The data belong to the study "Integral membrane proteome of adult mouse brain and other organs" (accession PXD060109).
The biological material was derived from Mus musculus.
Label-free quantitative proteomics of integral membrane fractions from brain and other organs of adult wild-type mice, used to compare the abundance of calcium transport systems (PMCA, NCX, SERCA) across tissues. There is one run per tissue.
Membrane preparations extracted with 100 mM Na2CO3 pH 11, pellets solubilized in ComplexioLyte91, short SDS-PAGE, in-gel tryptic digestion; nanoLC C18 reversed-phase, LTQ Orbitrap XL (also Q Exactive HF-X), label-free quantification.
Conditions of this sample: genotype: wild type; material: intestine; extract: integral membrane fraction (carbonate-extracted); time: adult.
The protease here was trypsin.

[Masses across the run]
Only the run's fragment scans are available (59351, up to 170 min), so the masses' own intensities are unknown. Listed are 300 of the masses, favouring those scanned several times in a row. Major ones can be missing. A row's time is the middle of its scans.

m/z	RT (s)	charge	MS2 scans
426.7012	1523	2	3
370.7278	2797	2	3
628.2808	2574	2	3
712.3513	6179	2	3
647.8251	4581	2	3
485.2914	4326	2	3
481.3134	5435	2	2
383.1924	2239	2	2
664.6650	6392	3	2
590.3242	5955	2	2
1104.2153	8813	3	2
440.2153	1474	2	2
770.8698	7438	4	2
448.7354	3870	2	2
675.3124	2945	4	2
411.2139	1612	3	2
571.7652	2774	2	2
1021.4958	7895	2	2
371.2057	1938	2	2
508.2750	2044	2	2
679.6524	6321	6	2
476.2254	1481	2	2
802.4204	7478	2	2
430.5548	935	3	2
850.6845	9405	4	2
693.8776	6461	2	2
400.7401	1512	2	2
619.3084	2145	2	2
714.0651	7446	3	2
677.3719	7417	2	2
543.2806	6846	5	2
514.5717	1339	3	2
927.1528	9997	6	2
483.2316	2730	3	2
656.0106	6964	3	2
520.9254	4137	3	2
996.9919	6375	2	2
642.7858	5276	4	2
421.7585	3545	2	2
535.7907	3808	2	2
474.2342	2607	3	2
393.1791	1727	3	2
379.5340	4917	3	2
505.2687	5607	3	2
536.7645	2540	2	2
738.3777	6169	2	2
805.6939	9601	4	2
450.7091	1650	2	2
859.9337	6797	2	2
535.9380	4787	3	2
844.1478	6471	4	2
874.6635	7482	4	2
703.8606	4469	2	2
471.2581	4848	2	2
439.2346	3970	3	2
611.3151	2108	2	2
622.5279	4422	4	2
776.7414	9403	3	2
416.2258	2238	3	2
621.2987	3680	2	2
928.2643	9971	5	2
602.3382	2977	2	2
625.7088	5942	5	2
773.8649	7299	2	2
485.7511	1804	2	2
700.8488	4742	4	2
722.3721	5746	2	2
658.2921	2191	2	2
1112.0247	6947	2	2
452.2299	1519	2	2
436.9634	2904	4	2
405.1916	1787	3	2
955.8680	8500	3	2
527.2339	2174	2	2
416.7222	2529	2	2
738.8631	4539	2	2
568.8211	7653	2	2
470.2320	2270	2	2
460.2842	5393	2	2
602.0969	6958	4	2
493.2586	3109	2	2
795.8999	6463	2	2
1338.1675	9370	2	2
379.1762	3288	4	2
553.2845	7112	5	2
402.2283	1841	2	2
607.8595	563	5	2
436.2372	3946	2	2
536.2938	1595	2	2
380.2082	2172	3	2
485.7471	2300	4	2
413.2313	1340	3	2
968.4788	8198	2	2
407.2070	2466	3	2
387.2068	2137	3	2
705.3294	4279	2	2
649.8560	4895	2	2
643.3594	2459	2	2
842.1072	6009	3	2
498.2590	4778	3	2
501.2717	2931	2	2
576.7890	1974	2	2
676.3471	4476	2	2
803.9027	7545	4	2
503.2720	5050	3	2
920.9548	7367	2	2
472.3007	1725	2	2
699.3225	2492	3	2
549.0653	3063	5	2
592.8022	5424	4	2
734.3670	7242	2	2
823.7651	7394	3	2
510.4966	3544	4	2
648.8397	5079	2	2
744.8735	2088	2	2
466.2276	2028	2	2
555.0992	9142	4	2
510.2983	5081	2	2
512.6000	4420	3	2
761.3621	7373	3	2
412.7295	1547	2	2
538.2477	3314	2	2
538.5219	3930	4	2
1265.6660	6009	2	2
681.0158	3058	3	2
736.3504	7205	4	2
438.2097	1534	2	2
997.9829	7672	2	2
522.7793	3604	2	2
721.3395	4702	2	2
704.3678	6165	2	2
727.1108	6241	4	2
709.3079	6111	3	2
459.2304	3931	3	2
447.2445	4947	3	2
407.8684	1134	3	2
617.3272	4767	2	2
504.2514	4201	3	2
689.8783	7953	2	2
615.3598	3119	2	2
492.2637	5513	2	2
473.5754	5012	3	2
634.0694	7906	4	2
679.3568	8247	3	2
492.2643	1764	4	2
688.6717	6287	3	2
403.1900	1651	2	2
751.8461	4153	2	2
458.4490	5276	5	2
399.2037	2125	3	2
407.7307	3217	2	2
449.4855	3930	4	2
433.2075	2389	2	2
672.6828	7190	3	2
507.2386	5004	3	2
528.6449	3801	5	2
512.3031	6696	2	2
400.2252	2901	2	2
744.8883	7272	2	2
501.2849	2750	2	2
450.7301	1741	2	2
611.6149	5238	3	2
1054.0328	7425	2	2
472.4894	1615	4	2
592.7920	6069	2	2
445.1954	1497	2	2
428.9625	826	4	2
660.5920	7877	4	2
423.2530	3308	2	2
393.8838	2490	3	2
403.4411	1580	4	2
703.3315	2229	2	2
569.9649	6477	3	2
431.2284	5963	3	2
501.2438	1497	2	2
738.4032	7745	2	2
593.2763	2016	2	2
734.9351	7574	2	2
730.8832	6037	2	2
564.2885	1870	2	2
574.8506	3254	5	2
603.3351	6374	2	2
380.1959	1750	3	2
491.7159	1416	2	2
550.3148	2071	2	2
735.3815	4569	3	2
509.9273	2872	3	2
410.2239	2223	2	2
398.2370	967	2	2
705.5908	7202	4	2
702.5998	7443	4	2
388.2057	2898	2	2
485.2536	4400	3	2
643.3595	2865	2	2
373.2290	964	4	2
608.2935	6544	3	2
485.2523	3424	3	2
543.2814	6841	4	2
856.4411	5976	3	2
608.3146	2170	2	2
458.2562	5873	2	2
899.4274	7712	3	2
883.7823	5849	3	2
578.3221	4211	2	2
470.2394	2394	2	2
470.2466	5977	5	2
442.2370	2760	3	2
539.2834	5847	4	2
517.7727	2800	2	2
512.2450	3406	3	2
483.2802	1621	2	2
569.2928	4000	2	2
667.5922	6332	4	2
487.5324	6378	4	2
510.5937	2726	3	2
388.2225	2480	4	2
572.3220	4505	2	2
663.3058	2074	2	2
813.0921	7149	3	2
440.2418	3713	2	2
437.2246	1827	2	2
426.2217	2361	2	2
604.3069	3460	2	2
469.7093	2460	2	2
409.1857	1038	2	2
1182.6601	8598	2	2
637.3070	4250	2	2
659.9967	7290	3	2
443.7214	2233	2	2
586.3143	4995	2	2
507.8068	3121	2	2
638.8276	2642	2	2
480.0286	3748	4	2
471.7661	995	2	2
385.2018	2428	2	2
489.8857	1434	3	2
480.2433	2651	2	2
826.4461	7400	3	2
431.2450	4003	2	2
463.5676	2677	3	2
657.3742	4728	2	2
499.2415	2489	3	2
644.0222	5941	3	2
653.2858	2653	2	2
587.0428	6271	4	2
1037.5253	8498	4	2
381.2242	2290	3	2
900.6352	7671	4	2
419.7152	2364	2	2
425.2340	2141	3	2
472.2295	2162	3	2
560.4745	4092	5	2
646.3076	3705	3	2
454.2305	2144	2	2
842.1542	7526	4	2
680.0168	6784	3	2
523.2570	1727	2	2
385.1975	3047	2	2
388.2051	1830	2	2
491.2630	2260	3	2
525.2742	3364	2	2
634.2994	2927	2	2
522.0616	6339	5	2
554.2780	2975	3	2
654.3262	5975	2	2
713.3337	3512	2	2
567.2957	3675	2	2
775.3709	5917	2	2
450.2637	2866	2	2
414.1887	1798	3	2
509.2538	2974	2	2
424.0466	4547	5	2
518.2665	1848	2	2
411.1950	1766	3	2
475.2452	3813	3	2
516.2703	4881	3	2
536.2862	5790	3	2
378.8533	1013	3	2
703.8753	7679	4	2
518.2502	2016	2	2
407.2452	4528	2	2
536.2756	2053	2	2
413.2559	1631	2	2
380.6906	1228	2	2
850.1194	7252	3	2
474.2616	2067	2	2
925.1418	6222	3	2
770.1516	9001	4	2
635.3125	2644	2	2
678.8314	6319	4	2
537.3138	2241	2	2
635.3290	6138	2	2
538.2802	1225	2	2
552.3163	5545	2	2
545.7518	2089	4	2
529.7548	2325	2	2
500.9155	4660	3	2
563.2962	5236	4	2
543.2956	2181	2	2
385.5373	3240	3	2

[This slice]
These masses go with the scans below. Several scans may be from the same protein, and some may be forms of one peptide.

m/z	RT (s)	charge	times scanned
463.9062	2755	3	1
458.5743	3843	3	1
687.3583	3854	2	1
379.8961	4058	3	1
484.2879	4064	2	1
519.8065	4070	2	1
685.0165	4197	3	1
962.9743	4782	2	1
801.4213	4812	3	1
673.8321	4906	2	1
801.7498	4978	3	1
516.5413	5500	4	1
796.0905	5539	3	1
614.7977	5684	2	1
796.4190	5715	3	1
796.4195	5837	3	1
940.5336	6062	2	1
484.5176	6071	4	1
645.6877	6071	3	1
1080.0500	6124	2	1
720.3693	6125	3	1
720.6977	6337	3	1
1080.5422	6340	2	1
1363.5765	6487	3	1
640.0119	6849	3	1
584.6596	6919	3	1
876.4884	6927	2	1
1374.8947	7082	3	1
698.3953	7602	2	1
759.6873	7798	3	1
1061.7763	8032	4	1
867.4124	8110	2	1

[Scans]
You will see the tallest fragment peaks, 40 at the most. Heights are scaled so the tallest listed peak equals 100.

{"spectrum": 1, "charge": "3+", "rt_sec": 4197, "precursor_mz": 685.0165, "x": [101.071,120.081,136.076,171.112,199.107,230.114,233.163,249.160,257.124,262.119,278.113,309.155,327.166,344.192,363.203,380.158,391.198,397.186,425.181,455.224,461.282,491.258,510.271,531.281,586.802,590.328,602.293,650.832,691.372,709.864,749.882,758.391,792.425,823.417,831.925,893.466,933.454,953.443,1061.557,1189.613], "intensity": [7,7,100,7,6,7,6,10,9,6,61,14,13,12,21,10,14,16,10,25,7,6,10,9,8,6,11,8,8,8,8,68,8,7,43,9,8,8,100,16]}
Top candidate: GGYIFPTQQPATTTEASRK
Estimated probability: 99%
Competing matches: nothing close
Fragment matches:
m/z 101.071: immonium Q
m/z 120.081: immonium F
m/z 136.076: immonium Y
m/z 171.112: int(PT-CO)
m/z 199.107: int(PT)
m/z 230.114: int(TQ)
m/z 257.124: int(QQ)
m/z 278.113: b3
m/z 309.155: int(PTQ-H2O)
m/z 327.166: int(PTQ)
m/z 363.203: a4
m/z 391.198: b4
m/z 455.224: int(PTQQ)
m/z 461.282: y4
m/z 531.281: y10²⁺
m/z 586.802: y11-NH3²⁺
m/z 590.328: y5
m/z 650.832: y12-NH3²⁺
m/z 691.372: y6
m/z 709.864: y13²⁺
m/z 749.882: y14-NH3²⁺
m/z 758.391: y14²⁺
m/z 792.425: y7
m/z 823.417: y15-NH3²⁺
m/z 831.925: y15²⁺
m/z 893.466: y8
m/z 1061.557: y10
m/z 1189.613: y11

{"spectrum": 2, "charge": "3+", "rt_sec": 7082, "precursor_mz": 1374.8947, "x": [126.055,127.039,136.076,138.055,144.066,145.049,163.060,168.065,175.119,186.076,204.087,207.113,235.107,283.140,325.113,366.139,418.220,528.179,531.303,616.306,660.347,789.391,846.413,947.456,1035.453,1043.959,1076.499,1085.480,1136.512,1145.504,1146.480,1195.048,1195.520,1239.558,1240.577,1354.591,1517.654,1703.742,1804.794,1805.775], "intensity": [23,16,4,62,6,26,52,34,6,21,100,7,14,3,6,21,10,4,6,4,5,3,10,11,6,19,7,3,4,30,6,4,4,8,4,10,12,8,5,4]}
Top candidate: none found

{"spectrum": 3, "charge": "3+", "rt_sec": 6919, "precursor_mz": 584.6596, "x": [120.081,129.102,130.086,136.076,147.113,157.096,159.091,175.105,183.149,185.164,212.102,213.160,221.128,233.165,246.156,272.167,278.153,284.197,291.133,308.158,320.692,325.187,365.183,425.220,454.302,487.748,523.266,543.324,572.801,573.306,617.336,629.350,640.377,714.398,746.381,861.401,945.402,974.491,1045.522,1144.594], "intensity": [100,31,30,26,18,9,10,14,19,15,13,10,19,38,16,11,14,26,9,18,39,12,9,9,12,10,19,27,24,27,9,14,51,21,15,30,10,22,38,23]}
Top candidate: NPLGLIVALDENKEAR
Estimated probability: 99%
Competing matches: nothing close
Fragment matches:
m/z 212.102: b2
m/z 246.156: y2
m/z 284.197: int(LGL)
m/z 308.158: b3-NH3
m/z 325.187: b3
m/z 365.183: b4-NH3
m/z 487.748: y8²⁺
m/z 523.266: y9²⁺
m/z 572.801: y10²⁺
m/z 573.306: y10²⁺ M+1
m/z 617.336: y5
m/z 629.350: y11²⁺
m/z 714.398: y13²⁺
m/z 746.381: y6
m/z 861.401: y7
m/z 974.491: y8
m/z 1045.522: y9
m/z 1144.594: y10

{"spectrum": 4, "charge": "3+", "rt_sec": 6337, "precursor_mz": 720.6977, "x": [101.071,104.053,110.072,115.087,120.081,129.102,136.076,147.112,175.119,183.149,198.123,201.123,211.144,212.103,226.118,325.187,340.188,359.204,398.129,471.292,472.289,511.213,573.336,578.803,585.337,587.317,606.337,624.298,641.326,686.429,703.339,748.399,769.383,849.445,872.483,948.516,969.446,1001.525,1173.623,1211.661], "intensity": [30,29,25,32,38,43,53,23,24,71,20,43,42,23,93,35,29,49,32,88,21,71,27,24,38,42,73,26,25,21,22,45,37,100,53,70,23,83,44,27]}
Top candidate: QN[Deamidated]GNLLQMSPQVTYNPNLK
Estimated probability: 85%
Competing matches: QNGN[Deamidated]LLQMSPQVTYNPNLK (confidence 15%)
Fragment matches, taking the likeliest candidate:
m/z 101.071: a1
m/z 104.053: immonium M
m/z 129.102: y1-H2O
m/z 136.076: immonium Y
m/z 147.112: y1
m/z 198.123: int(PQ-CO)
m/z 201.123: int(VT)
m/z 212.103: int(NP)
m/z 226.118: int(PQ)
m/z 325.187: int(PQV)
m/z 398.129: b4-NH3
m/z 471.292: y4
m/z 511.213: b5-NH3
m/z 578.803: y10-NH3²⁺
m/z 585.337: y5
m/z 587.317: y10²⁺
m/z 624.298: b6-NH3
m/z 641.326: b6
m/z 703.339: int(PQVTYN)
m/z 748.399: y6
m/z 769.383: b7
m/z 849.445: y7
m/z 948.516: y8
m/z 969.446: b9-H2O
m/z 1173.623: y10

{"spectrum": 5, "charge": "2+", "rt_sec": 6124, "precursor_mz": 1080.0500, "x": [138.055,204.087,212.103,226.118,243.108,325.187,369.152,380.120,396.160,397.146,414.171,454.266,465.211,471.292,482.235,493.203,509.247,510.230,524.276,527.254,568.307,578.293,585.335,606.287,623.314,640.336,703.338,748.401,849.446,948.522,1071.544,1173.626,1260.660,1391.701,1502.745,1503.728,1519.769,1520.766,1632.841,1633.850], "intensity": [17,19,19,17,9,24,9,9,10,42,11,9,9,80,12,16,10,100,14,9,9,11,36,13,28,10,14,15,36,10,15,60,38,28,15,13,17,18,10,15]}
Relative to scan 4, the neutral mass is about 0.99 Da lighter. The peaks in common include scan 4's y4, y5, y6, y7, y8 and y10. Shifted by that mass: that scan's b6 to 640.336.
Top candidate: QNGNLLQMSPQVTYNPNLK
Estimated probability: 99%
Competing matches: nothing close
Fragment matches:
m/z 212.103: int(NP)
m/z 226.118: int(PQ)
m/z 243.108: b2
m/z 325.187: int(PQV)
m/z 396.160: b4-H2O
m/z 397.146: b4-NH3
m/z 414.171: b4
m/z 454.266: y4-NH3
m/z 471.292: y4
m/z 509.247: b5-H2O
m/z 510.230: b5-NH3
m/z 527.254: b5
m/z 568.307: y5-NH3
m/z 585.335: y5
m/z 623.314: b6-NH3
m/z 640.336: b6
m/z 703.338: int(PQVTYN)
m/z 748.401: y6
m/z 849.446: y7
m/z 948.522: y8
m/z 1071.544: prec-NH3²⁺
m/z 1173.626: y10
m/z 1260.660: y11
m/z 1391.701: y12
m/z 1502.745: y13-NH3
m/z 1519.769: y13
m/z 1520.766: y13 M+1
m/z 1632.841: y14
m/z 1633.850: y14 M+1

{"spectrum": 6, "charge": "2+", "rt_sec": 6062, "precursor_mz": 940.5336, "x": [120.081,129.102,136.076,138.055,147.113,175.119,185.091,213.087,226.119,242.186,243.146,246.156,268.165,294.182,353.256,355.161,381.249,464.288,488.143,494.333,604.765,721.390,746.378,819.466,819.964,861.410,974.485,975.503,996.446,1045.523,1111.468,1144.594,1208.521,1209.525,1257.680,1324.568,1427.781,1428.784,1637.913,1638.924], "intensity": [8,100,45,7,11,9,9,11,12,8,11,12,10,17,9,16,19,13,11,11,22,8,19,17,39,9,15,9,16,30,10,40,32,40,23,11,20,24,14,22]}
Against scan 3, this peptide measures about 128.10 Da heavier. Shared peaks include scan 3's y2, y6, y7, y8, y9 and y10.
Top candidate: KNPLGLIVALDENKEAR
Estimated probability: 99%
Competing matches: nothing close
Fragment matches:
m/z 175.119: y1
m/z 226.119: b2-NH3
m/z 243.146: b2
m/z 246.156: y2
m/z 268.165: int(PLG)
m/z 381.249: int(PLGL)
m/z 494.333: int(PLGLI)
m/z 746.378: y6
m/z 819.466: y15²⁺
m/z 861.410: y7
m/z 974.485: y8
m/z 1045.523: y9
m/z 1144.594: y10
m/z 1257.680: y11
m/z 1427.781: y13
m/z 1428.784: y13 M+1
m/z 1637.913: y15
m/z 1638.924: y15 M+1

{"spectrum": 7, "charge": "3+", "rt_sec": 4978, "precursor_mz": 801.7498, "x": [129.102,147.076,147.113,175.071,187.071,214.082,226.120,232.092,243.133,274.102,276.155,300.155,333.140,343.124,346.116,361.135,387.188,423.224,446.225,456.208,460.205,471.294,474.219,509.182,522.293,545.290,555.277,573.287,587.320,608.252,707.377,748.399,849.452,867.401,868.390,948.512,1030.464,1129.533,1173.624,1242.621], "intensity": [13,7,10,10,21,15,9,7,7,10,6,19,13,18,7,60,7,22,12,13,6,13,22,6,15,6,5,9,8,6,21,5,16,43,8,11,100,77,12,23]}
Relative to scan 4, this peptide measures about 243.16 Da heavier. The peaks in common include scan 4's y1, y4, y6, y7, y8, y10 and y10²⁺.
Top candidate: VKQN[Deamidated]GNLLQM[Oxidation]SPQVTYNPNLK
Estimated probability: 65%
Competing matches: VKQNGN[Deamidated]LLQM[Oxidation]SPQVTYNPNLK (confidence 15%); VKQNGNLLQ[Deamidated]M[Oxidation]SPQVTYNPNLK (confidence 5%); another sequence or form (confidence 15%)
Fragment matches, taking the likeliest candidate:
m/z 129.102: y1-H2O
m/z 147.113: y1
m/z 471.294: y4
m/z 587.320: y10²⁺
m/z 748.399: y6
m/z 849.452: y7
m/z 948.512: y8
m/z 1173.624: y10

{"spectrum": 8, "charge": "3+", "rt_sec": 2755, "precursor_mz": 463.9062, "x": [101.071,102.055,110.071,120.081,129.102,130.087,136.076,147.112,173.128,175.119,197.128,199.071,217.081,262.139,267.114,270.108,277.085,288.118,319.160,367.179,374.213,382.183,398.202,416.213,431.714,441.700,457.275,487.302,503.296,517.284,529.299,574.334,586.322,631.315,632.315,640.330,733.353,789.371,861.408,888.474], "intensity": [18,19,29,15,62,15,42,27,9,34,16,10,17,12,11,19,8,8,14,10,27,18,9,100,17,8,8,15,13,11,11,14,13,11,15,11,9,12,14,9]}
Top candidate: KQSIEM[Oxidation]QLPGDK
Estimated probability: 99%
Competing matches: nothing close
Fragment matches:
m/z 101.071: immonium Q
m/z 102.055: immonium E
m/z 120.081: b2-H2O²⁺
m/z 129.102: y1-H2O
m/z 130.087: y1-NH3
m/z 147.112: y1
m/z 262.139: y2
m/z 270.108: int(PGD)
m/z 319.160: y3
m/z 367.179: b6²⁺
m/z 398.202: y4-H2O
m/z 416.213: y4
m/z 457.275: b4
m/z 529.299: y5
m/z 586.322: b5
m/z 640.330: y6-NH3
m/z 733.353: b6
m/z 861.408: b7

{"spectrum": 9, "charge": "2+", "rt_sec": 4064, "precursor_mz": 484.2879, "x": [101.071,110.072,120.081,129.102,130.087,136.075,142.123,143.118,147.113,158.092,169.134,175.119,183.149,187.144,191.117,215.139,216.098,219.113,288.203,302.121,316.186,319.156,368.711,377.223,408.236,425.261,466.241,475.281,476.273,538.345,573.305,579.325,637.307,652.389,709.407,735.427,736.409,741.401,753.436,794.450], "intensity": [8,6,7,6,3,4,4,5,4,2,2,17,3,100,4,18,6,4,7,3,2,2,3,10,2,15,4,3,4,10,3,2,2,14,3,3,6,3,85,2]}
Top candidate: TITNIHLR
Estimated probability: 99%
Competing matches: nothing close
Fragment matches:
m/z 110.072: immonium H
m/z 158.092: y1-NH3
m/z 175.119: y1
m/z 187.144: a2
m/z 215.139: b2
m/z 216.098: int(TN)
m/z 288.203: y2
m/z 316.186: b3
m/z 368.711: y6-NH3²⁺
m/z 377.223: y6²⁺
m/z 408.236: y3-NH3
m/z 425.261: y3
m/z 466.241: int(TNIH)
m/z 475.281: prec-H2O²⁺
m/z 538.345: y4
m/z 652.389: y5
m/z 735.427: y6-H2O
m/z 736.409: y6-NH3
m/z 753.436: y6

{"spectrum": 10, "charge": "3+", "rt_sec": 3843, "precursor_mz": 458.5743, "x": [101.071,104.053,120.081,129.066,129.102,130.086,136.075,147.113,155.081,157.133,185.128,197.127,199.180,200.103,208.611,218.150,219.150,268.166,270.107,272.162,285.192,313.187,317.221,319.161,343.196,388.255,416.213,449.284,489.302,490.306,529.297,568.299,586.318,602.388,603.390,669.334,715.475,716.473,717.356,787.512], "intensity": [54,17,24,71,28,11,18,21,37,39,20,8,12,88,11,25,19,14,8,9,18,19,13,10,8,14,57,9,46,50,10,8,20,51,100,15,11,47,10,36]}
Against scan 8, the neutral mass is about 16.00 Da lighter. Shared peaks include that scan's b5, y1, y3, y4 and y5. Moved by the same mass: that scan's b6 to 717.356.
Top candidate: KQSIEMQLPGDK
Estimated probability: 99%
Competing matches: nothing close
Fragment matches:
m/z 101.071: immonium Q
m/z 104.053: immonium M
m/z 120.081: b2-H2O²⁺
m/z 129.102: y1-H2O
m/z 130.086: y1-NH3
m/z 147.113: y1
m/z 208.611: y4²⁺
m/z 319.161: y3
m/z 416.213: y4
m/z 529.297: y5
m/z 586.318: b5
m/z 717.356: b6
Another precursor seems to contribute: GAALITAVAK, charge 2, m/z 457.79; its peaks: b2 129.066, b3 200.103, y2 218.150, b4 313.187, y3 317.221, y4 388.255, y5 489.302, y6 602.388, y7 715.475

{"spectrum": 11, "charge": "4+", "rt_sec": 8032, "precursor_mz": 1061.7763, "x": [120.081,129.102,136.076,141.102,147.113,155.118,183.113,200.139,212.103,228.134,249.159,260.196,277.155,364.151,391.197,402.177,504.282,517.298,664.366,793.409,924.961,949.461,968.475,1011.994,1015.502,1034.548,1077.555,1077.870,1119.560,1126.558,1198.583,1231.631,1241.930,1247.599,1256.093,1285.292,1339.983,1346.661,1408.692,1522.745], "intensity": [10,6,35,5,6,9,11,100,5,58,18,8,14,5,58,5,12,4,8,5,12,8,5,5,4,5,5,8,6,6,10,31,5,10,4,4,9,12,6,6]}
Top candidate: NIYLFSEFSVTQNHLDVTISSPNYKDPNNLEFQEIK
Estimated probability: 90%
Competing matches: nothing close
Fragment matches:
m/z 120.081: immonium F
m/z 129.102: y1-H2O
m/z 136.076: immonium Y
m/z 147.113: y1
m/z 200.139: a2
m/z 212.103: int(PN)
m/z 228.134: b2
m/z 249.159: int(IY-CO)
m/z 260.196: y2
m/z 277.155: int(IY)
m/z 364.151: int(FSE)
m/z 391.197: b3
m/z 504.282: b4
m/z 517.298: y4
m/z 664.366: y5
m/z 793.409: y6
m/z 924.961: y15²⁺
m/z 968.475: y16²⁺
m/z 1011.994: y17²⁺
m/z 1015.502: y26³⁺
m/z 1126.558: y29³⁺
m/z 1198.583: b21²⁺
m/z 1231.631: y10
m/z 1247.599: y32³⁺
m/z 1285.292: y33³⁺
m/z 1346.661: y11
m/z 1522.745: y26²⁺

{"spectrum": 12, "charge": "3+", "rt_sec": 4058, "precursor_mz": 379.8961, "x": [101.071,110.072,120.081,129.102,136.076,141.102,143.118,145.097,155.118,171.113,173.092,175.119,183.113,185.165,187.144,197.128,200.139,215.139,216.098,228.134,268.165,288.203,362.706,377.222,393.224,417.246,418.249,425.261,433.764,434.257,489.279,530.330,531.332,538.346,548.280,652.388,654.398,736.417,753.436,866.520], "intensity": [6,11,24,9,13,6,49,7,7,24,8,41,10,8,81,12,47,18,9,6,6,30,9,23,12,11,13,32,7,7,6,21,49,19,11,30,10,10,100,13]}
Against scan 9, the neutral mass is about 170.11 Da heavier. The peaks in common include scan 9's y1, y2, y3, y4, y5, y6 and y6²⁺.
Top candidate: VATITNIHLR
Estimated probability: 99%
Competing matches: nothing close
Fragment matches:
m/z 110.072: immonium H
m/z 143.118: a2
m/z 145.097: int(AT-CO)
m/z 171.113: b2
m/z 173.092: int(AT)
m/z 175.119: y1
m/z 187.144: int(TI-CO)
m/z 197.128: int(TI-H2O)
m/z 200.139: int(NI-CO)
m/z 215.139: int(TI)
m/z 216.098: int(TN)
m/z 228.134: int(NI)
m/z 288.203: y2
m/z 377.222: y6²⁺
m/z 425.261: y3
m/z 433.764: y7²⁺
m/z 538.346: y4
m/z 652.388: y5
m/z 736.417: y6-NH3
m/z 753.436: y6
m/z 866.520: y7

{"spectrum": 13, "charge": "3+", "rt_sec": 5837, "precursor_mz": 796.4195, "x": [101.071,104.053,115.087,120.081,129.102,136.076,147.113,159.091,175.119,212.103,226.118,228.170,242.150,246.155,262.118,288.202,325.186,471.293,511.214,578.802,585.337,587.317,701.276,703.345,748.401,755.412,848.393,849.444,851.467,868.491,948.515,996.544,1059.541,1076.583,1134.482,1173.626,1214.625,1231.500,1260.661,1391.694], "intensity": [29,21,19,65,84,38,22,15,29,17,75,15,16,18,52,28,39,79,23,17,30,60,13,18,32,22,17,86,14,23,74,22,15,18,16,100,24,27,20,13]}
Compared with scan 4, this peptide measures about 227.17 Da heavier. Recurring here: that scan's y1, y4, y5, y6, y7, y8, y10 and y10²⁺. Moved by the same mass: that scan's b6 to 868.491 (b8 here), b7 to 996.544 (b9 here).
Top candidate: VKQN[Deamidated]GNLLQMSPQVTYNPNLK
Estimated probability: 75%
Competing matches: VKQNGN[Deamidated]LLQMSPQVTYNPNLK (confidence 15%); VKQ[Deamidated]NGNLLQMSPQVTYNPNLK (confidence 5%)
Fragment matches, taking the likeliest candidate:
m/z 101.071: immonium Q
m/z 104.053: immonium M
m/z 129.102: y1-H2O
m/z 136.076: immonium Y
m/z 147.113: y1
m/z 212.103: int(NP)
m/z 226.118: int(PQ)
m/z 228.170: b2
m/z 242.150: int(LQ)
m/z 325.186: int(PQV)
m/z 471.293: y4
m/z 578.802: y10-NH3²⁺
m/z 585.337: y5
m/z 587.317: y10²⁺
m/z 703.345: int(PQVTYN)
m/z 748.401: y6
m/z 755.412: b7
m/z 849.444: y7
m/z 851.467: b8-NH3
m/z 868.491: b8
m/z 948.515: y8
m/z 996.544: b9
m/z 1059.541: y9-NH3
m/z 1076.583: y9
m/z 1173.626: y10
m/z 1214.625: b11
m/z 1260.661: y11
m/z 1391.694: y12

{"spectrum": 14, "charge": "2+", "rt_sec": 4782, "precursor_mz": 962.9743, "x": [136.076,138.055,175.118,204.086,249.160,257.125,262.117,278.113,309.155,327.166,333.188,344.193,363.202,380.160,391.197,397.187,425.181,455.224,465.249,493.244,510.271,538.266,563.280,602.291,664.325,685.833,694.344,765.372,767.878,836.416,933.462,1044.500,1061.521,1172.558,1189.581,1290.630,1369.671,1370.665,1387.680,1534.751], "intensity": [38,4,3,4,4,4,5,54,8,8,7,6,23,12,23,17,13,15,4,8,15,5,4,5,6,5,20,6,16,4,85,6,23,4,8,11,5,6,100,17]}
Against scan 1, this peptide measures about 128.09 Da lighter. Shared peaks include that scan's b3 and b4. Moved by the same mass: scan 1's y4 to 333.188 (y3 here), y6 to 563.280 (y5 here), y7 to 664.325 (y6 here), y8 to 765.372 (y7 here), y10 to 933.462 (y9 here).
Top candidate: GGYIFPTQQPATTTEASR
Estimated probability: 99%
Competing matches: nothing close
Fragment matches:
m/z 136.076: immonium Y
m/z 175.118: y1
m/z 257.125: int(QQ)
m/z 278.113: b3
m/z 309.155: int(PTQ-H2O)
m/z 327.166: int(PTQ)
m/z 333.188: y3
m/z 363.202: a4
m/z 391.197: b4
m/z 455.224: int(PTQQ)
m/z 510.271: a5
m/z 538.266: b5
m/z 563.280: y5
m/z 664.325: y6
m/z 685.833: y13-NH3²⁺
m/z 694.344: y13²⁺
m/z 765.372: y7
m/z 767.878: y14²⁺
m/z 836.416: y8
m/z 933.462: y9
m/z 1044.500: y10-NH3
m/z 1061.521: y10
m/z 1172.558: y11-NH3
m/z 1189.581: y11
m/z 1290.630: y12
m/z 1369.671: y13-H2O
m/z 1370.665: y13-NH3
m/z 1387.680: y13
m/z 1534.751: y14

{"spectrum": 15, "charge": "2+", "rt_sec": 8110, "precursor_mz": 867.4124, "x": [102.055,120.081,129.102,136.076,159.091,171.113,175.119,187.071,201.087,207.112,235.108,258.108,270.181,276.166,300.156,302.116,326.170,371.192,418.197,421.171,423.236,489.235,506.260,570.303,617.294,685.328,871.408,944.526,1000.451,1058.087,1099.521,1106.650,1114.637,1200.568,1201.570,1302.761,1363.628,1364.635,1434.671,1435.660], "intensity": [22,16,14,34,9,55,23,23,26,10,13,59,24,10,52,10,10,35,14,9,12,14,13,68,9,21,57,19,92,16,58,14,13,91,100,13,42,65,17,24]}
Top candidate: LGEAYTVEWDFFTR
Estimated probability: 99%
Competing matches: nothing close
Fragment matches:
m/z 102.055: immonium E
m/z 120.081: immonium F
m/z 136.076: immonium Y
m/z 159.091: immonium W
m/z 171.113: b2
m/z 175.119: y1
m/z 187.071: int(GE)
m/z 201.087: int(EA)
m/z 207.112: int(AY-CO)
m/z 235.108: int(AY)
m/z 258.108: int(GEA)
m/z 276.166: y2
m/z 300.156: b3
m/z 371.192: b4
m/z 421.171: int(GEAY)
m/z 423.236: y3
m/z 570.303: y4
m/z 617.294: b6-H2O
m/z 685.328: y5
m/z 871.408: y6
m/z 1000.451: y7
m/z 1099.521: y8
m/z 1200.568: y9
m/z 1201.570: y9 M+1
m/z 1363.628: y10
m/z 1364.635: y10 M+1
m/z 1434.671: y11

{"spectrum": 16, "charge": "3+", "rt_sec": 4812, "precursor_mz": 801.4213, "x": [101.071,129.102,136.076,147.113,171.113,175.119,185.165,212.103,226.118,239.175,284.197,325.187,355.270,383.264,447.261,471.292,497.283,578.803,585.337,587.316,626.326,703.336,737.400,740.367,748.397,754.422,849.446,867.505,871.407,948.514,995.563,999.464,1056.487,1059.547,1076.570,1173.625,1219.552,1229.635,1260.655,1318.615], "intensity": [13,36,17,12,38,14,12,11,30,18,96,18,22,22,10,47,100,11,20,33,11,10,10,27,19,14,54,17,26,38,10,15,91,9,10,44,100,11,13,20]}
Against scan 5, this peptide measures about 243.16 Da heavier. Shared peaks include that scan's y4, y5, y6, y7, y8, y10 and y11.
Top candidate: VKQNGNLLQM[Oxidation]SPQVTYNPNLK
Estimated probability: 99%
Competing matches: nothing close
Fragment matches:
m/z 101.071: immonium Q
m/z 129.102: y1-H2O
m/z 136.076: immonium Y
m/z 147.113: y1
m/z 325.187: int(PQV)
m/z 471.292: y4
m/z 578.803: y10-NH3²⁺
m/z 585.337: y5
m/z 587.316: y10²⁺
m/z 703.336: int(PQVTYN)
m/z 737.400: b7-NH3
m/z 748.397: y6
m/z 754.422: b7
m/z 849.446: y7
m/z 867.505: b8
m/z 948.514: y8
m/z 995.563: b9
m/z 1059.547: y9-NH3
m/z 1076.570: y9
m/z 1173.625: y10
m/z 1229.635: b11
m/z 1260.655: y11

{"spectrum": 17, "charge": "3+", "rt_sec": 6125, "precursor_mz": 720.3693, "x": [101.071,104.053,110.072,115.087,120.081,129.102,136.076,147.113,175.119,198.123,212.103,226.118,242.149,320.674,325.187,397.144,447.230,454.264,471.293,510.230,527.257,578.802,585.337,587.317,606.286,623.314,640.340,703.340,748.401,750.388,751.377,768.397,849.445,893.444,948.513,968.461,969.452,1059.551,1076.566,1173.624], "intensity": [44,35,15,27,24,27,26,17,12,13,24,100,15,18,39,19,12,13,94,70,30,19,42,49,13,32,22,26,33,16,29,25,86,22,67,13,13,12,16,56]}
Same neutral mass as scan 5, in a different charge state and at about the same time. Shared peaks include that scan's b5, b6, y4, y5, y6, y7, y8 and y10.
Top candidate: QNGNLLQMSPQVTYNPNLK
Estimated probability: 99%
Competing matches: nothing close
Fragment matches:
m/z 101.071: a1
m/z 104.053: immonium M
m/z 129.102: y1-H2O
m/z 136.076: immonium Y
m/z 147.113: y1
m/z 198.123: int(PQ-CO)
m/z 212.103: int(NP)
m/z 226.118: int(PQ)
m/z 242.149: int(LQ)
m/z 325.187: int(PQV)
m/z 397.144: b4-NH3
m/z 454.264: y4-NH3
m/z 471.293: y4
m/z 510.230: b5-NH3
m/z 527.257: b5
m/z 578.802: y10-NH3²⁺
m/z 585.337: y5
m/z 587.317: y10²⁺
m/z 623.314: b6-NH3
m/z 640.340: b6
m/z 703.340: int(PQVTYN)
m/z 748.401: y6
m/z 750.388: b7-H2O
m/z 751.377: b7-NH3
m/z 768.397: b7
m/z 849.445: y7
m/z 948.513: y8
m/z 968.461: b9-H2O
m/z 969.452: b9-NH3
m/z 1059.551: y9-NH3
m/z 1076.566: y9
m/z 1173.624: y10

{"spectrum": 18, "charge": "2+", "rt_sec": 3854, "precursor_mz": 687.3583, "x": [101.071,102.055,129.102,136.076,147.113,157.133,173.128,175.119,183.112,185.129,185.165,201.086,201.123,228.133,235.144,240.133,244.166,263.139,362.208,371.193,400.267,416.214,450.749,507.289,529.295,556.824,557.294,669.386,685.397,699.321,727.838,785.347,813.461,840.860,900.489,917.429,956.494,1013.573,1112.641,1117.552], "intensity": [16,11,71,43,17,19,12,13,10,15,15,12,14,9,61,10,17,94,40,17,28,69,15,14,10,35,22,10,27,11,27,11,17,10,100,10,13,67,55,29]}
Same neutral mass as scan 10, at another charge and at about the same time. Recurring here: that scan's y1, y4 and y5.
Top candidate: KQSIEMQLPGDK
Estimated probability: 90%
Competing matches: nothing close
Fragment matches:
m/z 101.071: immonium Q
m/z 102.055: immonium E
m/z 129.102: y1-H2O
m/z 147.113: y1
m/z 240.133: b2-NH3
m/z 416.214: y4
m/z 529.295: y5
m/z 917.429: y8
m/z 1117.552: y10
Another precursor seems to contribute: YVVISQGLDKPR, charge 2, m/z 687.89; its peaks: y1 175.119, b2 263.139, b3 362.208, y3 400.267, y6 685.397, y8 900.489, y9 1013.573, y10 1112.641

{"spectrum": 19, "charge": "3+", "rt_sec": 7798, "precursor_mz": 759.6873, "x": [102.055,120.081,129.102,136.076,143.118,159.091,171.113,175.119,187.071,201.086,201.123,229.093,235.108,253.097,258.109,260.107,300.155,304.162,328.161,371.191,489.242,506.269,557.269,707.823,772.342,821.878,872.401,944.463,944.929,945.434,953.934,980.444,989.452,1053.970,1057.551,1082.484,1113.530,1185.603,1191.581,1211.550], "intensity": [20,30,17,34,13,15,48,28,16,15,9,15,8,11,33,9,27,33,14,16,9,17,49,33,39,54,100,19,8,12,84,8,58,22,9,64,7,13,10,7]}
Relative to scan 15, this peptide measures about 543.23 Da heavier. The peaks in common include that scan's b2, b3, b4 and y1. Shifted by that mass: scan 15's y4 to 1113.530 (y8 here).
Top candidate: LGEAYTVEWDFFTREEER
Estimated probability: 99%
Competing matches: nothing close
Fragment matches:
m/z 102.055: immonium E
m/z 120.081: immonium F
m/z 136.076: immonium Y
m/z 143.118: a2
m/z 159.091: immonium W
m/z 171.113: b2
m/z 175.119: y1
m/z 187.071: int(GE)
m/z 201.086: int(EA)
m/z 201.123: int(TV)
m/z 235.108: int(AY)
m/z 258.109: int(GEA)
m/z 300.155: b3
m/z 304.162: y2
m/z 371.191: b4
m/z 557.269: y8²⁺
m/z 707.823: y10²⁺
m/z 772.342: y11²⁺
m/z 821.878: y12²⁺
m/z 872.401: y13²⁺
m/z 944.929: y14-H2O²⁺
m/z 945.434: y14-H2O²⁺ M+1
m/z 953.934: y14²⁺
m/z 980.444: y15-H2O²⁺
m/z 989.452: y15²⁺
m/z 1053.970: y16²⁺
m/z 1082.484: y17²⁺
m/z 1113.530: y8

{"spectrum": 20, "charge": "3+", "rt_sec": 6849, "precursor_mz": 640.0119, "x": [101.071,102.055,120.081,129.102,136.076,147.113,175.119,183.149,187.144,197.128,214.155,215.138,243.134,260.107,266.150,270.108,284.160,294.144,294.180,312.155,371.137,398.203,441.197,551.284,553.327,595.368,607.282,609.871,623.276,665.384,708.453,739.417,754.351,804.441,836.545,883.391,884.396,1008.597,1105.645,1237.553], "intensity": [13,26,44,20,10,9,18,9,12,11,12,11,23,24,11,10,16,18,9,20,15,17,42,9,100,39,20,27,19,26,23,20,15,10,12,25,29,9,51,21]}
Top candidate: [Gln->pyro-Glu]-QSIEMQLPGDKIGLHLR
Estimated probability: 99%
Competing matches: nothing close
Fragment matches:
m/z 101.071: immonium Q
m/z 102.055: immonium E
m/z 175.119: y1
m/z 215.138: int(IE-CO)
m/z 243.134: int(IE)
m/z 260.107: int(MQ)
m/z 270.108: int(PGD)
m/z 284.160: a3
m/z 294.144: b3-H2O
m/z 312.155: b3
m/z 398.203: int(PGDK)
m/z 441.197: b4
m/z 553.327: y10²⁺
m/z 595.368: y5
m/z 609.871: y11²⁺
m/z 665.384: y12-NH3²⁺
m/z 708.453: y6
m/z 739.417: y13²⁺
m/z 836.545: y7
m/z 1008.597: y9
m/z 1105.645: y10

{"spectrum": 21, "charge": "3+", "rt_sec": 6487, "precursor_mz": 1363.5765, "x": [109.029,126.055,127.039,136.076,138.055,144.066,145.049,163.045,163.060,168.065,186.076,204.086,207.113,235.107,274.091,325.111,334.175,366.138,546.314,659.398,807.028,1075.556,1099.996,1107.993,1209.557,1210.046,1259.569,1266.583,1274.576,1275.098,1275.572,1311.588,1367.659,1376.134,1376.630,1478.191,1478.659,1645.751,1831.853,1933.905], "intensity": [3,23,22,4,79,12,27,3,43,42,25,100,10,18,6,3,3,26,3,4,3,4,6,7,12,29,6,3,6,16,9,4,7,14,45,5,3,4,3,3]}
Top candidate: unassigned

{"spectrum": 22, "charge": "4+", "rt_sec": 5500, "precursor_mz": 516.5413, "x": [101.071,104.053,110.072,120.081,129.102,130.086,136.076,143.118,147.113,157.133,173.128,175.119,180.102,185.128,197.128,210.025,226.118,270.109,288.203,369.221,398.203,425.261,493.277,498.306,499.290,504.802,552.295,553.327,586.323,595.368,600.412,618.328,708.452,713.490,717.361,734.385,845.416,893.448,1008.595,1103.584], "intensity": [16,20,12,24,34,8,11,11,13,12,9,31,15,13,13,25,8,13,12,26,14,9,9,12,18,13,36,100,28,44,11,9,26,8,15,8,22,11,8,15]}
Compared with scan 10, this peptide measures about 689.44 Da heavier. Recurring here: that scan's b5 and b6. Moved by the same mass, divided by the ion's charge: scan 10's y3 to 1008.595 (y9 here), y4²⁺ to 553.327 (y10²⁺ here).
Top candidate: KQSIEMQLPGDKIGLHLR
Estimated probability: 99%
Competing matches: nothing close
Fragment matches:
m/z 101.071: immonium Q
m/z 104.053: immonium M
m/z 110.072: immonium H
m/z 120.081: b2-H2O²⁺
m/z 175.119: y1
m/z 270.109: int(PGD)
m/z 288.203: y2
m/z 369.221: y10³⁺
m/z 398.203: int(PGDK)
m/z 425.261: y3
m/z 493.277: y13³⁺
m/z 504.802: y9²⁺
m/z 553.327: y10²⁺
m/z 586.323: b5
m/z 595.368: y5
m/z 708.452: y6
m/z 717.361: b6
m/z 845.416: b7
m/z 1008.595: y9

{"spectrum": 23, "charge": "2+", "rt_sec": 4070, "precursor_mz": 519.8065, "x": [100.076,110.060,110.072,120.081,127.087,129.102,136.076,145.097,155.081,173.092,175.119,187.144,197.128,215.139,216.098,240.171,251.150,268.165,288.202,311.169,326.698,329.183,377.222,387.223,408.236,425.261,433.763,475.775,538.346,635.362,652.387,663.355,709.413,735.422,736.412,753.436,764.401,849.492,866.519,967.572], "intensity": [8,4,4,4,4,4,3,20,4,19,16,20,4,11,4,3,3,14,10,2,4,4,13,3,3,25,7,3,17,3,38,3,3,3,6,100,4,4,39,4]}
Compared with scan 9, the neutral mass is about 71.04 Da heavier. Recurring here: that scan's y1, y2, y3, y4, y5, y6 and y6²⁺. Shifted by that mass: that scan's b3 to 387.223 (b4 here).
Top candidate: ATITNIHLR
Estimated probability: 99%
Competing matches: nothing close
Fragment matches:
m/z 110.072: immonium H
m/z 145.097: a2
m/z 155.081: b2-H2O
m/z 173.092: b2
m/z 175.119: y1
m/z 187.144: int(TI-CO)
m/z 197.128: int(TI-H2O)
m/z 215.139: int(TI)
m/z 216.098: int(TN)
m/z 251.150: int(IH)
m/z 268.165: b3-H2O
m/z 288.202: y2
m/z 311.169: int(ITN-H2O)
m/z 326.698: y5²⁺
m/z 329.183: int(ITN)
m/z 377.222: y6²⁺
m/z 387.223: b4
m/z 408.236: y3-NH3
m/z 425.261: y3
m/z 433.763: y7²⁺
m/z 475.775: y8-NH3²⁺
m/z 538.346: y4
m/z 635.362: y5-NH3
m/z 652.387: y5
m/z 735.422: y6-H2O
m/z 736.412: y6-NH3
m/z 753.436: y6
m/z 849.492: y7-NH3
m/z 866.519: y7
m/z 967.572: y8

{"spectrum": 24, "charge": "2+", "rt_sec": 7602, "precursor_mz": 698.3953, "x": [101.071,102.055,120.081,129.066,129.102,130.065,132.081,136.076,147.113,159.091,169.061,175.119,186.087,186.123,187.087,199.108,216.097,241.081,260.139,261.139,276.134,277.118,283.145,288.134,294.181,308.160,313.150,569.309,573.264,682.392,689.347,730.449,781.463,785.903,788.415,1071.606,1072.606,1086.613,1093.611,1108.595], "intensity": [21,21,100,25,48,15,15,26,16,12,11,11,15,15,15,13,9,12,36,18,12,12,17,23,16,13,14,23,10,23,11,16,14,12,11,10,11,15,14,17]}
Top candidate: NPLGLIVALDENK
Estimated probability: 90%
Competing matches: nothing close
Fragment matches:
m/z 102.055: immonium E
m/z 129.102: y1-H2O
m/z 147.113: y1
m/z 308.160: b3-NH3
m/z 689.347: y6
m/z 788.415: y7
m/z 1071.606: y10
m/z 1072.606: y10 M+1

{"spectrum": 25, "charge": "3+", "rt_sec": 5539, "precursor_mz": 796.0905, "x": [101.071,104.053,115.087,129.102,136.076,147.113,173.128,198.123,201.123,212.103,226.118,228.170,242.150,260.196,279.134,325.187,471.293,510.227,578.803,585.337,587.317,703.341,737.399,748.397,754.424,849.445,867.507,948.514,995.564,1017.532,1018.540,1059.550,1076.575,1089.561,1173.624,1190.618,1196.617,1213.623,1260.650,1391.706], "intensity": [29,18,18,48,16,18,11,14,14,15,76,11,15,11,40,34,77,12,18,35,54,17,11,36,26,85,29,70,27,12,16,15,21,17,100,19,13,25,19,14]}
Relative to scan 16, this peptide measures about 15.99 Da lighter. Shared peaks include scan 16's y5, y6, y7, y8, y9, y10, y10²⁺ and y11. Shifted by that mass: scan 16's b11 to 1213.623.
Top candidate: VKQNGNLLQMSPQVTYNPNLK
Estimated probability: 99%
Competing matches: nothing close
Fragment matches:
m/z 101.071: immonium Q
m/z 104.053: immonium M
m/z 129.102: y1-H2O
m/z 136.076: immonium Y
m/z 147.113: y1
m/z 173.128: int(VT-CO)
m/z 198.123: int(PQ-CO)
m/z 201.123: int(VT)
m/z 212.103: int(NP)
m/z 226.118: int(PQ)
m/z 228.170: b2
m/z 242.150: int(LQ)
m/z 260.196: y2
m/z 325.187: int(PQV)
m/z 471.293: y4
m/z 578.803: y10-NH3²⁺
m/z 585.337: y5
m/z 587.317: y10²⁺
m/z 703.341: int(PQVTYN)
m/z 737.399: b7-NH3
m/z 748.397: y6
m/z 754.424: b7
m/z 849.445: y7
m/z 867.507: b8
m/z 948.514: y8
m/z 995.564: b9
m/z 1059.550: y9-NH3
m/z 1076.575: y9
m/z 1173.624: y10
m/z 1196.617: b11-NH3
m/z 1213.623: b11
m/z 1260.650: y11
m/z 1391.706: y12

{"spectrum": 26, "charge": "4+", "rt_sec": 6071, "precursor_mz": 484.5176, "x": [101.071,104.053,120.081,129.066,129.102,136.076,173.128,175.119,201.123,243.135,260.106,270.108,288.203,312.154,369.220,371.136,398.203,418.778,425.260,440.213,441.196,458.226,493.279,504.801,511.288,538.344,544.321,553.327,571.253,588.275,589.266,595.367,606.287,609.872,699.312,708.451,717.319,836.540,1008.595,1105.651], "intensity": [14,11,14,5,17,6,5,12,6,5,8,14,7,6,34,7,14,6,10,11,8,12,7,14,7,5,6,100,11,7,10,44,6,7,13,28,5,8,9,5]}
Against scan 20, this peptide measures about 17.03 Da heavier. Recurring here: scan 20's y1, y5, y6, y7, y9, y10, y10²⁺ and y11²⁺. Shifted by that mass: that scan's b4 to 458.226.
Top candidate: QSIEMQLPGDKIGLHLR
Estimated probability: 99%
Competing matches: nothing close
Fragment matches:
m/z 101.071: a1
m/z 104.053: immonium M
m/z 173.128: int(SI-CO)
m/z 175.119: y1
m/z 201.123: int(SI)
m/z 243.135: int(IE)
m/z 260.106: int(MQ)
m/z 270.108: int(PGD)
m/z 288.203: y2
m/z 312.154: b3-NH3
m/z 369.220: y10³⁺
m/z 398.203: int(PGDK)
m/z 418.778: y7²⁺
m/z 425.260: y3
m/z 440.213: b4-H2O
m/z 441.196: b4-NH3
m/z 458.226: b4
m/z 493.279: y13³⁺
m/z 504.801: y9²⁺
m/z 511.288: int(PGDKI)
m/z 538.344: y4
m/z 544.321: y10-H2O²⁺
m/z 553.327: y10²⁺
m/z 571.253: b5-H2O
m/z 589.266: b5
m/z 595.367: y5
m/z 609.872: y11²⁺
m/z 699.312: b6-H2O
m/z 708.451: y6
m/z 717.319: b6
m/z 836.540: y7
m/z 1008.595: y9
m/z 1105.651: y10

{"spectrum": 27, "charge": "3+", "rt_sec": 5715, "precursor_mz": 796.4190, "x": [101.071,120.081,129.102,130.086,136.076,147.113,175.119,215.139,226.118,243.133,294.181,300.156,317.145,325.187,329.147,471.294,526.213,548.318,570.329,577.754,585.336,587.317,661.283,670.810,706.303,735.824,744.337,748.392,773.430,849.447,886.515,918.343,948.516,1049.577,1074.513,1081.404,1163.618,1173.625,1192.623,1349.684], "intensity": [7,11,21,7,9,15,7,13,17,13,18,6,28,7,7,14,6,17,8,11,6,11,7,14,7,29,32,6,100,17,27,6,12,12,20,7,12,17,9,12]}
Against scan 25, this peptide measures about 0.99 Da heavier. Recurring here: that scan's y1, y4, y5, y6, y7, y8, y10 and y10²⁺.
Top candidate: VKQN[Deamidated]GNLLQMSPQVTYNPNLK
Estimated probability: 60%
Competing matches: VKQNGN[Deamidated]LLQMSPQVTYNPNLK (confidence 15%); VKQNGNLLQ[Deamidated]MSPQVTYNPNLK (confidence 5%); another sequence or form (confidence 20%)
Fragment matches, taking the likeliest candidate:
m/z 101.071: immonium Q
m/z 129.102: y1-H2O
m/z 130.086: y1-NH3
m/z 136.076: immonium Y
m/z 147.113: y1
m/z 471.294: y4
m/z 585.336: y5
m/z 587.317: y10²⁺
m/z 748.392: y6
m/z 849.447: y7
m/z 948.516: y8
m/z 1173.625: y10

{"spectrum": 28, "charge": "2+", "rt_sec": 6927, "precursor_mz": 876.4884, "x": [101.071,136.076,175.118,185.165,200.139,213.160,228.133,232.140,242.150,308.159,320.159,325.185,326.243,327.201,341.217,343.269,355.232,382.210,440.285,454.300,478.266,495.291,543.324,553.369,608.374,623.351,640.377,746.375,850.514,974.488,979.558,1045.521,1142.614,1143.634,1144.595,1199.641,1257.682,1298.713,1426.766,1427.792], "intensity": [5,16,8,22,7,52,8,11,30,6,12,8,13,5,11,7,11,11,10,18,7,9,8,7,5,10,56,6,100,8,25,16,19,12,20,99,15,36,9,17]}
Same neutral mass as scan 3, at another charge and at about the same time. The peaks in common include that scan's b3, y6, y8, y9 and y10.
Top candidate: NPLGLIVALDENKEAR
Estimated probability: 99%
Competing matches: nothing close
Fragment matches:
m/z 175.118: y1
m/z 308.159: b3-NH3
m/z 325.185: b3
m/z 382.210: b4
m/z 478.266: b5-NH3
m/z 495.291: b5
m/z 608.374: b6
m/z 746.375: y6
m/z 974.488: y8
m/z 1045.521: y9
m/z 1144.595: y10
m/z 1257.682: y11
m/z 1427.792: y13
Another precursor seems to contribute: VLIQVGYEPLPPTIGR, charge 2, m/z 876.51; its peaks: b2 213.160, y2 232.140, b3 326.243, b4 454.300, y5 543.324, b5 553.369, y6 640.377, y8 850.514, y9 979.558, y10 1142.614, y11 1199.641, y12 1298.713, y13 1426.766

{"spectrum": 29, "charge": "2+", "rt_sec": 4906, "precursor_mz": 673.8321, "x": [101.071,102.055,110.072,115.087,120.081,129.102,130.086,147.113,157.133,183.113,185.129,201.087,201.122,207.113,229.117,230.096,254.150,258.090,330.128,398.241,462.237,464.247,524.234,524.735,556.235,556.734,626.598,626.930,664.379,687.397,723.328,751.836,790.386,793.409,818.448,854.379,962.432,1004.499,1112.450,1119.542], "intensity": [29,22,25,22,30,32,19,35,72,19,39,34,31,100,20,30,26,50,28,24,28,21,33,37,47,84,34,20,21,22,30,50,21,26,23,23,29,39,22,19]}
Compared with scan 11, this peptide measures about 2897.43 Da lighter. Shared peaks include that scan's y1, y5 and y6.
Top candidate: DPNNLEFQEIK
Estimated probability: 90%
Competing matches: nothing close
Fragment matches:
m/z 101.071: immonium Q
m/z 102.055: immonium E
m/z 120.081: immonium F
m/z 129.102: y1-H2O
m/z 130.086: y1-NH3
m/z 147.113: y1
m/z 664.379: y5
m/z 793.409: y6

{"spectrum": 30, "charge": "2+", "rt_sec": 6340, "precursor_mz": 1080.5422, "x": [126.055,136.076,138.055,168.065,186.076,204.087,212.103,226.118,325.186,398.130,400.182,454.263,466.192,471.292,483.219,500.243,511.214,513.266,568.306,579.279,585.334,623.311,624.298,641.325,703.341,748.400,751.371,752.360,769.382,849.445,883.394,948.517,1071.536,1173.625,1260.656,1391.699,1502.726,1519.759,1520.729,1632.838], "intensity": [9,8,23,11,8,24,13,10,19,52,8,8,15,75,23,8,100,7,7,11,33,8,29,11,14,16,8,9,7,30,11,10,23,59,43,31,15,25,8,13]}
The same neutral mass as scan 4, in a different charge state and at about the same time. Recurring here: scan 4's b6, b7, y4, y5, y6, y7, y8 and y10.
Top candidate: QN[Deamidated]GNLLQMSPQVTYNPNLK
Estimated probability: 90%
Competing matches: QNGN[Deamidated]LLQMSPQVTYNPNLK (confidence 5%)
Fragment matches, taking the likeliest candidate:
m/z 136.076: immonium Y
m/z 212.103: int(NP)
m/z 226.118: int(PQ)
m/z 325.186: int(PQV)
m/z 398.130: b4-NH3
m/z 400.182: int(N[Deamidated]GNL)
m/z 454.263: y4-NH3
m/z 471.292: y4
m/z 511.214: b5-NH3
m/z 568.306: y5-NH3
m/z 585.334: y5
m/z 623.311: b6-H2O
m/z 624.298: b6-NH3
m/z 641.325: b6
m/z 703.341: int(PQVTYN)
m/z 748.400: y6
m/z 751.371: b7-H2O
m/z 752.360: b7-NH3
m/z 769.382: b7
m/z 849.445: y7
m/z 883.394: b8-NH3
m/z 948.517: y8
m/z 1071.536: prec-H2O²⁺
m/z 1173.625: y10
m/z 1260.656: y11
m/z 1391.699: y12
m/z 1502.726: y13-NH3
m/z 1519.759: y13
m/z 1632.838: y14

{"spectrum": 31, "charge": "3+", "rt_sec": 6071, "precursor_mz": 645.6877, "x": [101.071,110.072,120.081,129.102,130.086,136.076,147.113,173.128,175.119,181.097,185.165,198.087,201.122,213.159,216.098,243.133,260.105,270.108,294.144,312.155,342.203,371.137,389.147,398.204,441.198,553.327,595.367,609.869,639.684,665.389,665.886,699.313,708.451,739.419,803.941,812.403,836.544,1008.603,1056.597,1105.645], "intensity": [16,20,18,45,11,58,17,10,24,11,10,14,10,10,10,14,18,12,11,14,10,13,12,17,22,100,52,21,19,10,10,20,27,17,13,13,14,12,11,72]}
Same neutral mass as scan 26, in a different charge state and at about the same time. Recurring here: that scan's y1, y5, y6, y7, y9, y10, y10²⁺ and y11²⁺.
Top candidate: QSIEMQLPGDKIGLHLR
Estimated probability: 99%
Competing matches: nothing close
Fragment matches:
m/z 101.071: a1
m/z 110.072: immonium H
m/z 173.128: int(SI-CO)
m/z 175.119: y1
m/z 198.087: b2-H2O
m/z 201.122: int(SI)
m/z 216.098: b2
m/z 243.133: int(IE)
m/z 260.105: int(MQ)
m/z 270.108: int(PGD)
m/z 312.155: b3-NH3
m/z 371.137: int(EMQ-H2O)
m/z 389.147: int(EMQ)
m/z 398.204: int(PGDK)
m/z 441.198: b4-NH3
m/z 553.327: y10²⁺
m/z 595.367: y5
m/z 609.869: y11²⁺
m/z 639.684: prec-H2O³⁺
m/z 665.389: y12-NH3²⁺
m/z 665.886: y12-NH3²⁺ M+1
m/z 699.313: b6-H2O
m/z 708.451: y6
m/z 739.419: y13²⁺
m/z 803.941: y14²⁺
m/z 812.403: b7-H2O
m/z 836.544: y7
m/z 1008.603: y9
m/z 1105.645: y10

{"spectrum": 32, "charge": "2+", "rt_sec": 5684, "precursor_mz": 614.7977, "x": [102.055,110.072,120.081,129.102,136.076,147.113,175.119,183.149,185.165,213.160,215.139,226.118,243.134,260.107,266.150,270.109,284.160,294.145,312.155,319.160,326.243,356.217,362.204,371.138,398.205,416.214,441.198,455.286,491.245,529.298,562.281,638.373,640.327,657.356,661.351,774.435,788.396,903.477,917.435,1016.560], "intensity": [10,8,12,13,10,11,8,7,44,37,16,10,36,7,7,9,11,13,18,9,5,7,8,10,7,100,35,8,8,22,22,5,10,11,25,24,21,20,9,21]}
Against scan 20, the neutral mass is about 689.43 Da lighter. Recurring here: scan 20's b3 and b4. Shifted by that mass: scan 20's y7 to 147.113 (y1 here), y9 to 319.160 (y3 here), y10 to 416.214 (y4 here).
Top candidate: [Gln->pyro-Glu]-QSIEMQLPGDK
Estimated probability: 99%
Competing matches: nothing close
Fragment matches:
m/z 102.055: immonium E
m/z 129.102: y1-H2O
m/z 147.113: y1
m/z 215.139: int(IE-CO)
m/z 243.134: int(IE)
m/z 260.107: int(MQ)
m/z 270.109: int(PGD)
m/z 284.160: a3
m/z 294.145: b3-H2O
m/z 312.155: b3
m/z 319.160: y3
m/z 398.205: y4-H2O
m/z 416.214: y4
m/z 441.198: b4
m/z 529.298: y5
m/z 640.327: y6-NH3
m/z 657.356: y6
m/z 788.396: y7
m/z 917.435: y8
Another precursor seems to contribute: LVIEIVAENTK, charge 2, m/z 614.86; its peaks: b2 213.160, b3 326.243, y3 362.204, b4 455.286, y4 491.245, y5 562.281, y6 661.351, y7 774.435, y8 903.477, y9 1016.560

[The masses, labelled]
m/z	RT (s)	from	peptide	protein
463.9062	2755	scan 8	KQSIEM[Oxidation]QLPGDK	Mgam
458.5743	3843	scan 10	KQSIEMQLPGDK	Mgam
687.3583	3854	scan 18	KQSIEMQLPGDK	Mgam
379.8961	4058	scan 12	VATITNIHLR	Mgam
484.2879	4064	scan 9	TITNIHLR	Mgam
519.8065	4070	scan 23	ATITNIHLR	Mgam
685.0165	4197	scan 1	GGYIFPTQQPATTTEASRK	Mgam
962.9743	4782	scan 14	GGYIFPTQQPATTTEASR	Mgam
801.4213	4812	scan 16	VKQNGNLLQM[Oxidation]SPQVTYNPNLK	Mgam
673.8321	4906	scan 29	DPNNLEFQEIK	Mgam
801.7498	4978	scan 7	VKQN[Deamidated]GNLLQM[Oxidation]SPQVTYNPNLK (site uncertain)	Mgam
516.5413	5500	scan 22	KQSIEMQLPGDKIGLHLR	Mgam
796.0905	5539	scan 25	VKQNGNLLQMSPQVTYNPNLK	Mgam
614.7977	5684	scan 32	[Gln->pyro-Glu]-QSIEMQLPGDK	Mgam
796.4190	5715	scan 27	VKQN[Deamidated]GNLLQMSPQVTYNPNLK (site uncertain)	Mgam
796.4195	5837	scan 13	VKQN[Deamidated]GNLLQMSPQVTYNPNLK (site uncertain)	Mgam
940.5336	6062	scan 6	KNPLGLIVALDENKEAR	Mgam
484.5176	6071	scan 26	QSIEMQLPGDKIGLHLR	Mgam
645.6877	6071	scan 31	QSIEMQLPGDKIGLHLR	Mgam
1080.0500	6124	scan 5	QNGNLLQMSPQVTYNPNLK	Mgam
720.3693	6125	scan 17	QNGNLLQMSPQVTYNPNLK	Mgam
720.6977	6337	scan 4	QN[Deamidated]GNLLQMSPQVTYNPNLK (site uncertain)	Mgam
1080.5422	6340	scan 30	QN[Deamidated]GNLLQMSPQVTYNPNLK (site uncertain)	Mgam
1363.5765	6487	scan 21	unassigned	-
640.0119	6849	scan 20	[Gln->pyro-Glu]-QSIEMQLPGDKIGLHLR	Mgam
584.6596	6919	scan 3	NPLGLIVALDENKEAR	Mgam
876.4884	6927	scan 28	NPLGLIVALDENKEAR	Mgam
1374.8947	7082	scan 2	unassigned	-
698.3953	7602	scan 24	NPLGLIVALDENK	Mgam
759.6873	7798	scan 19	LGEAYTVEWDFFTREEER	Mgam
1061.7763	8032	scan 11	NIYLFSEFSVTQNHLDVTISSPNYKDPNNLEFQEIK	Mgam
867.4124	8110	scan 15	LGEAYTVEWDFFTR	Mgam

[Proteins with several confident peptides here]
- Scans 1, 3, 4, 5, 6, 7, 8, 9, 10, 11, 12, 13, 14, 15, 16, 17, 18, 19, 20, 22, 23, 24, 25, 26, 27, 28, 29, 30, 31 and 32: 18 peptides of Sucrase-isomaltase, intestinal (Mgam, A0A571BF69). These scans cover residues 773-825, 842-877 and 889-937 of its 3616 residues.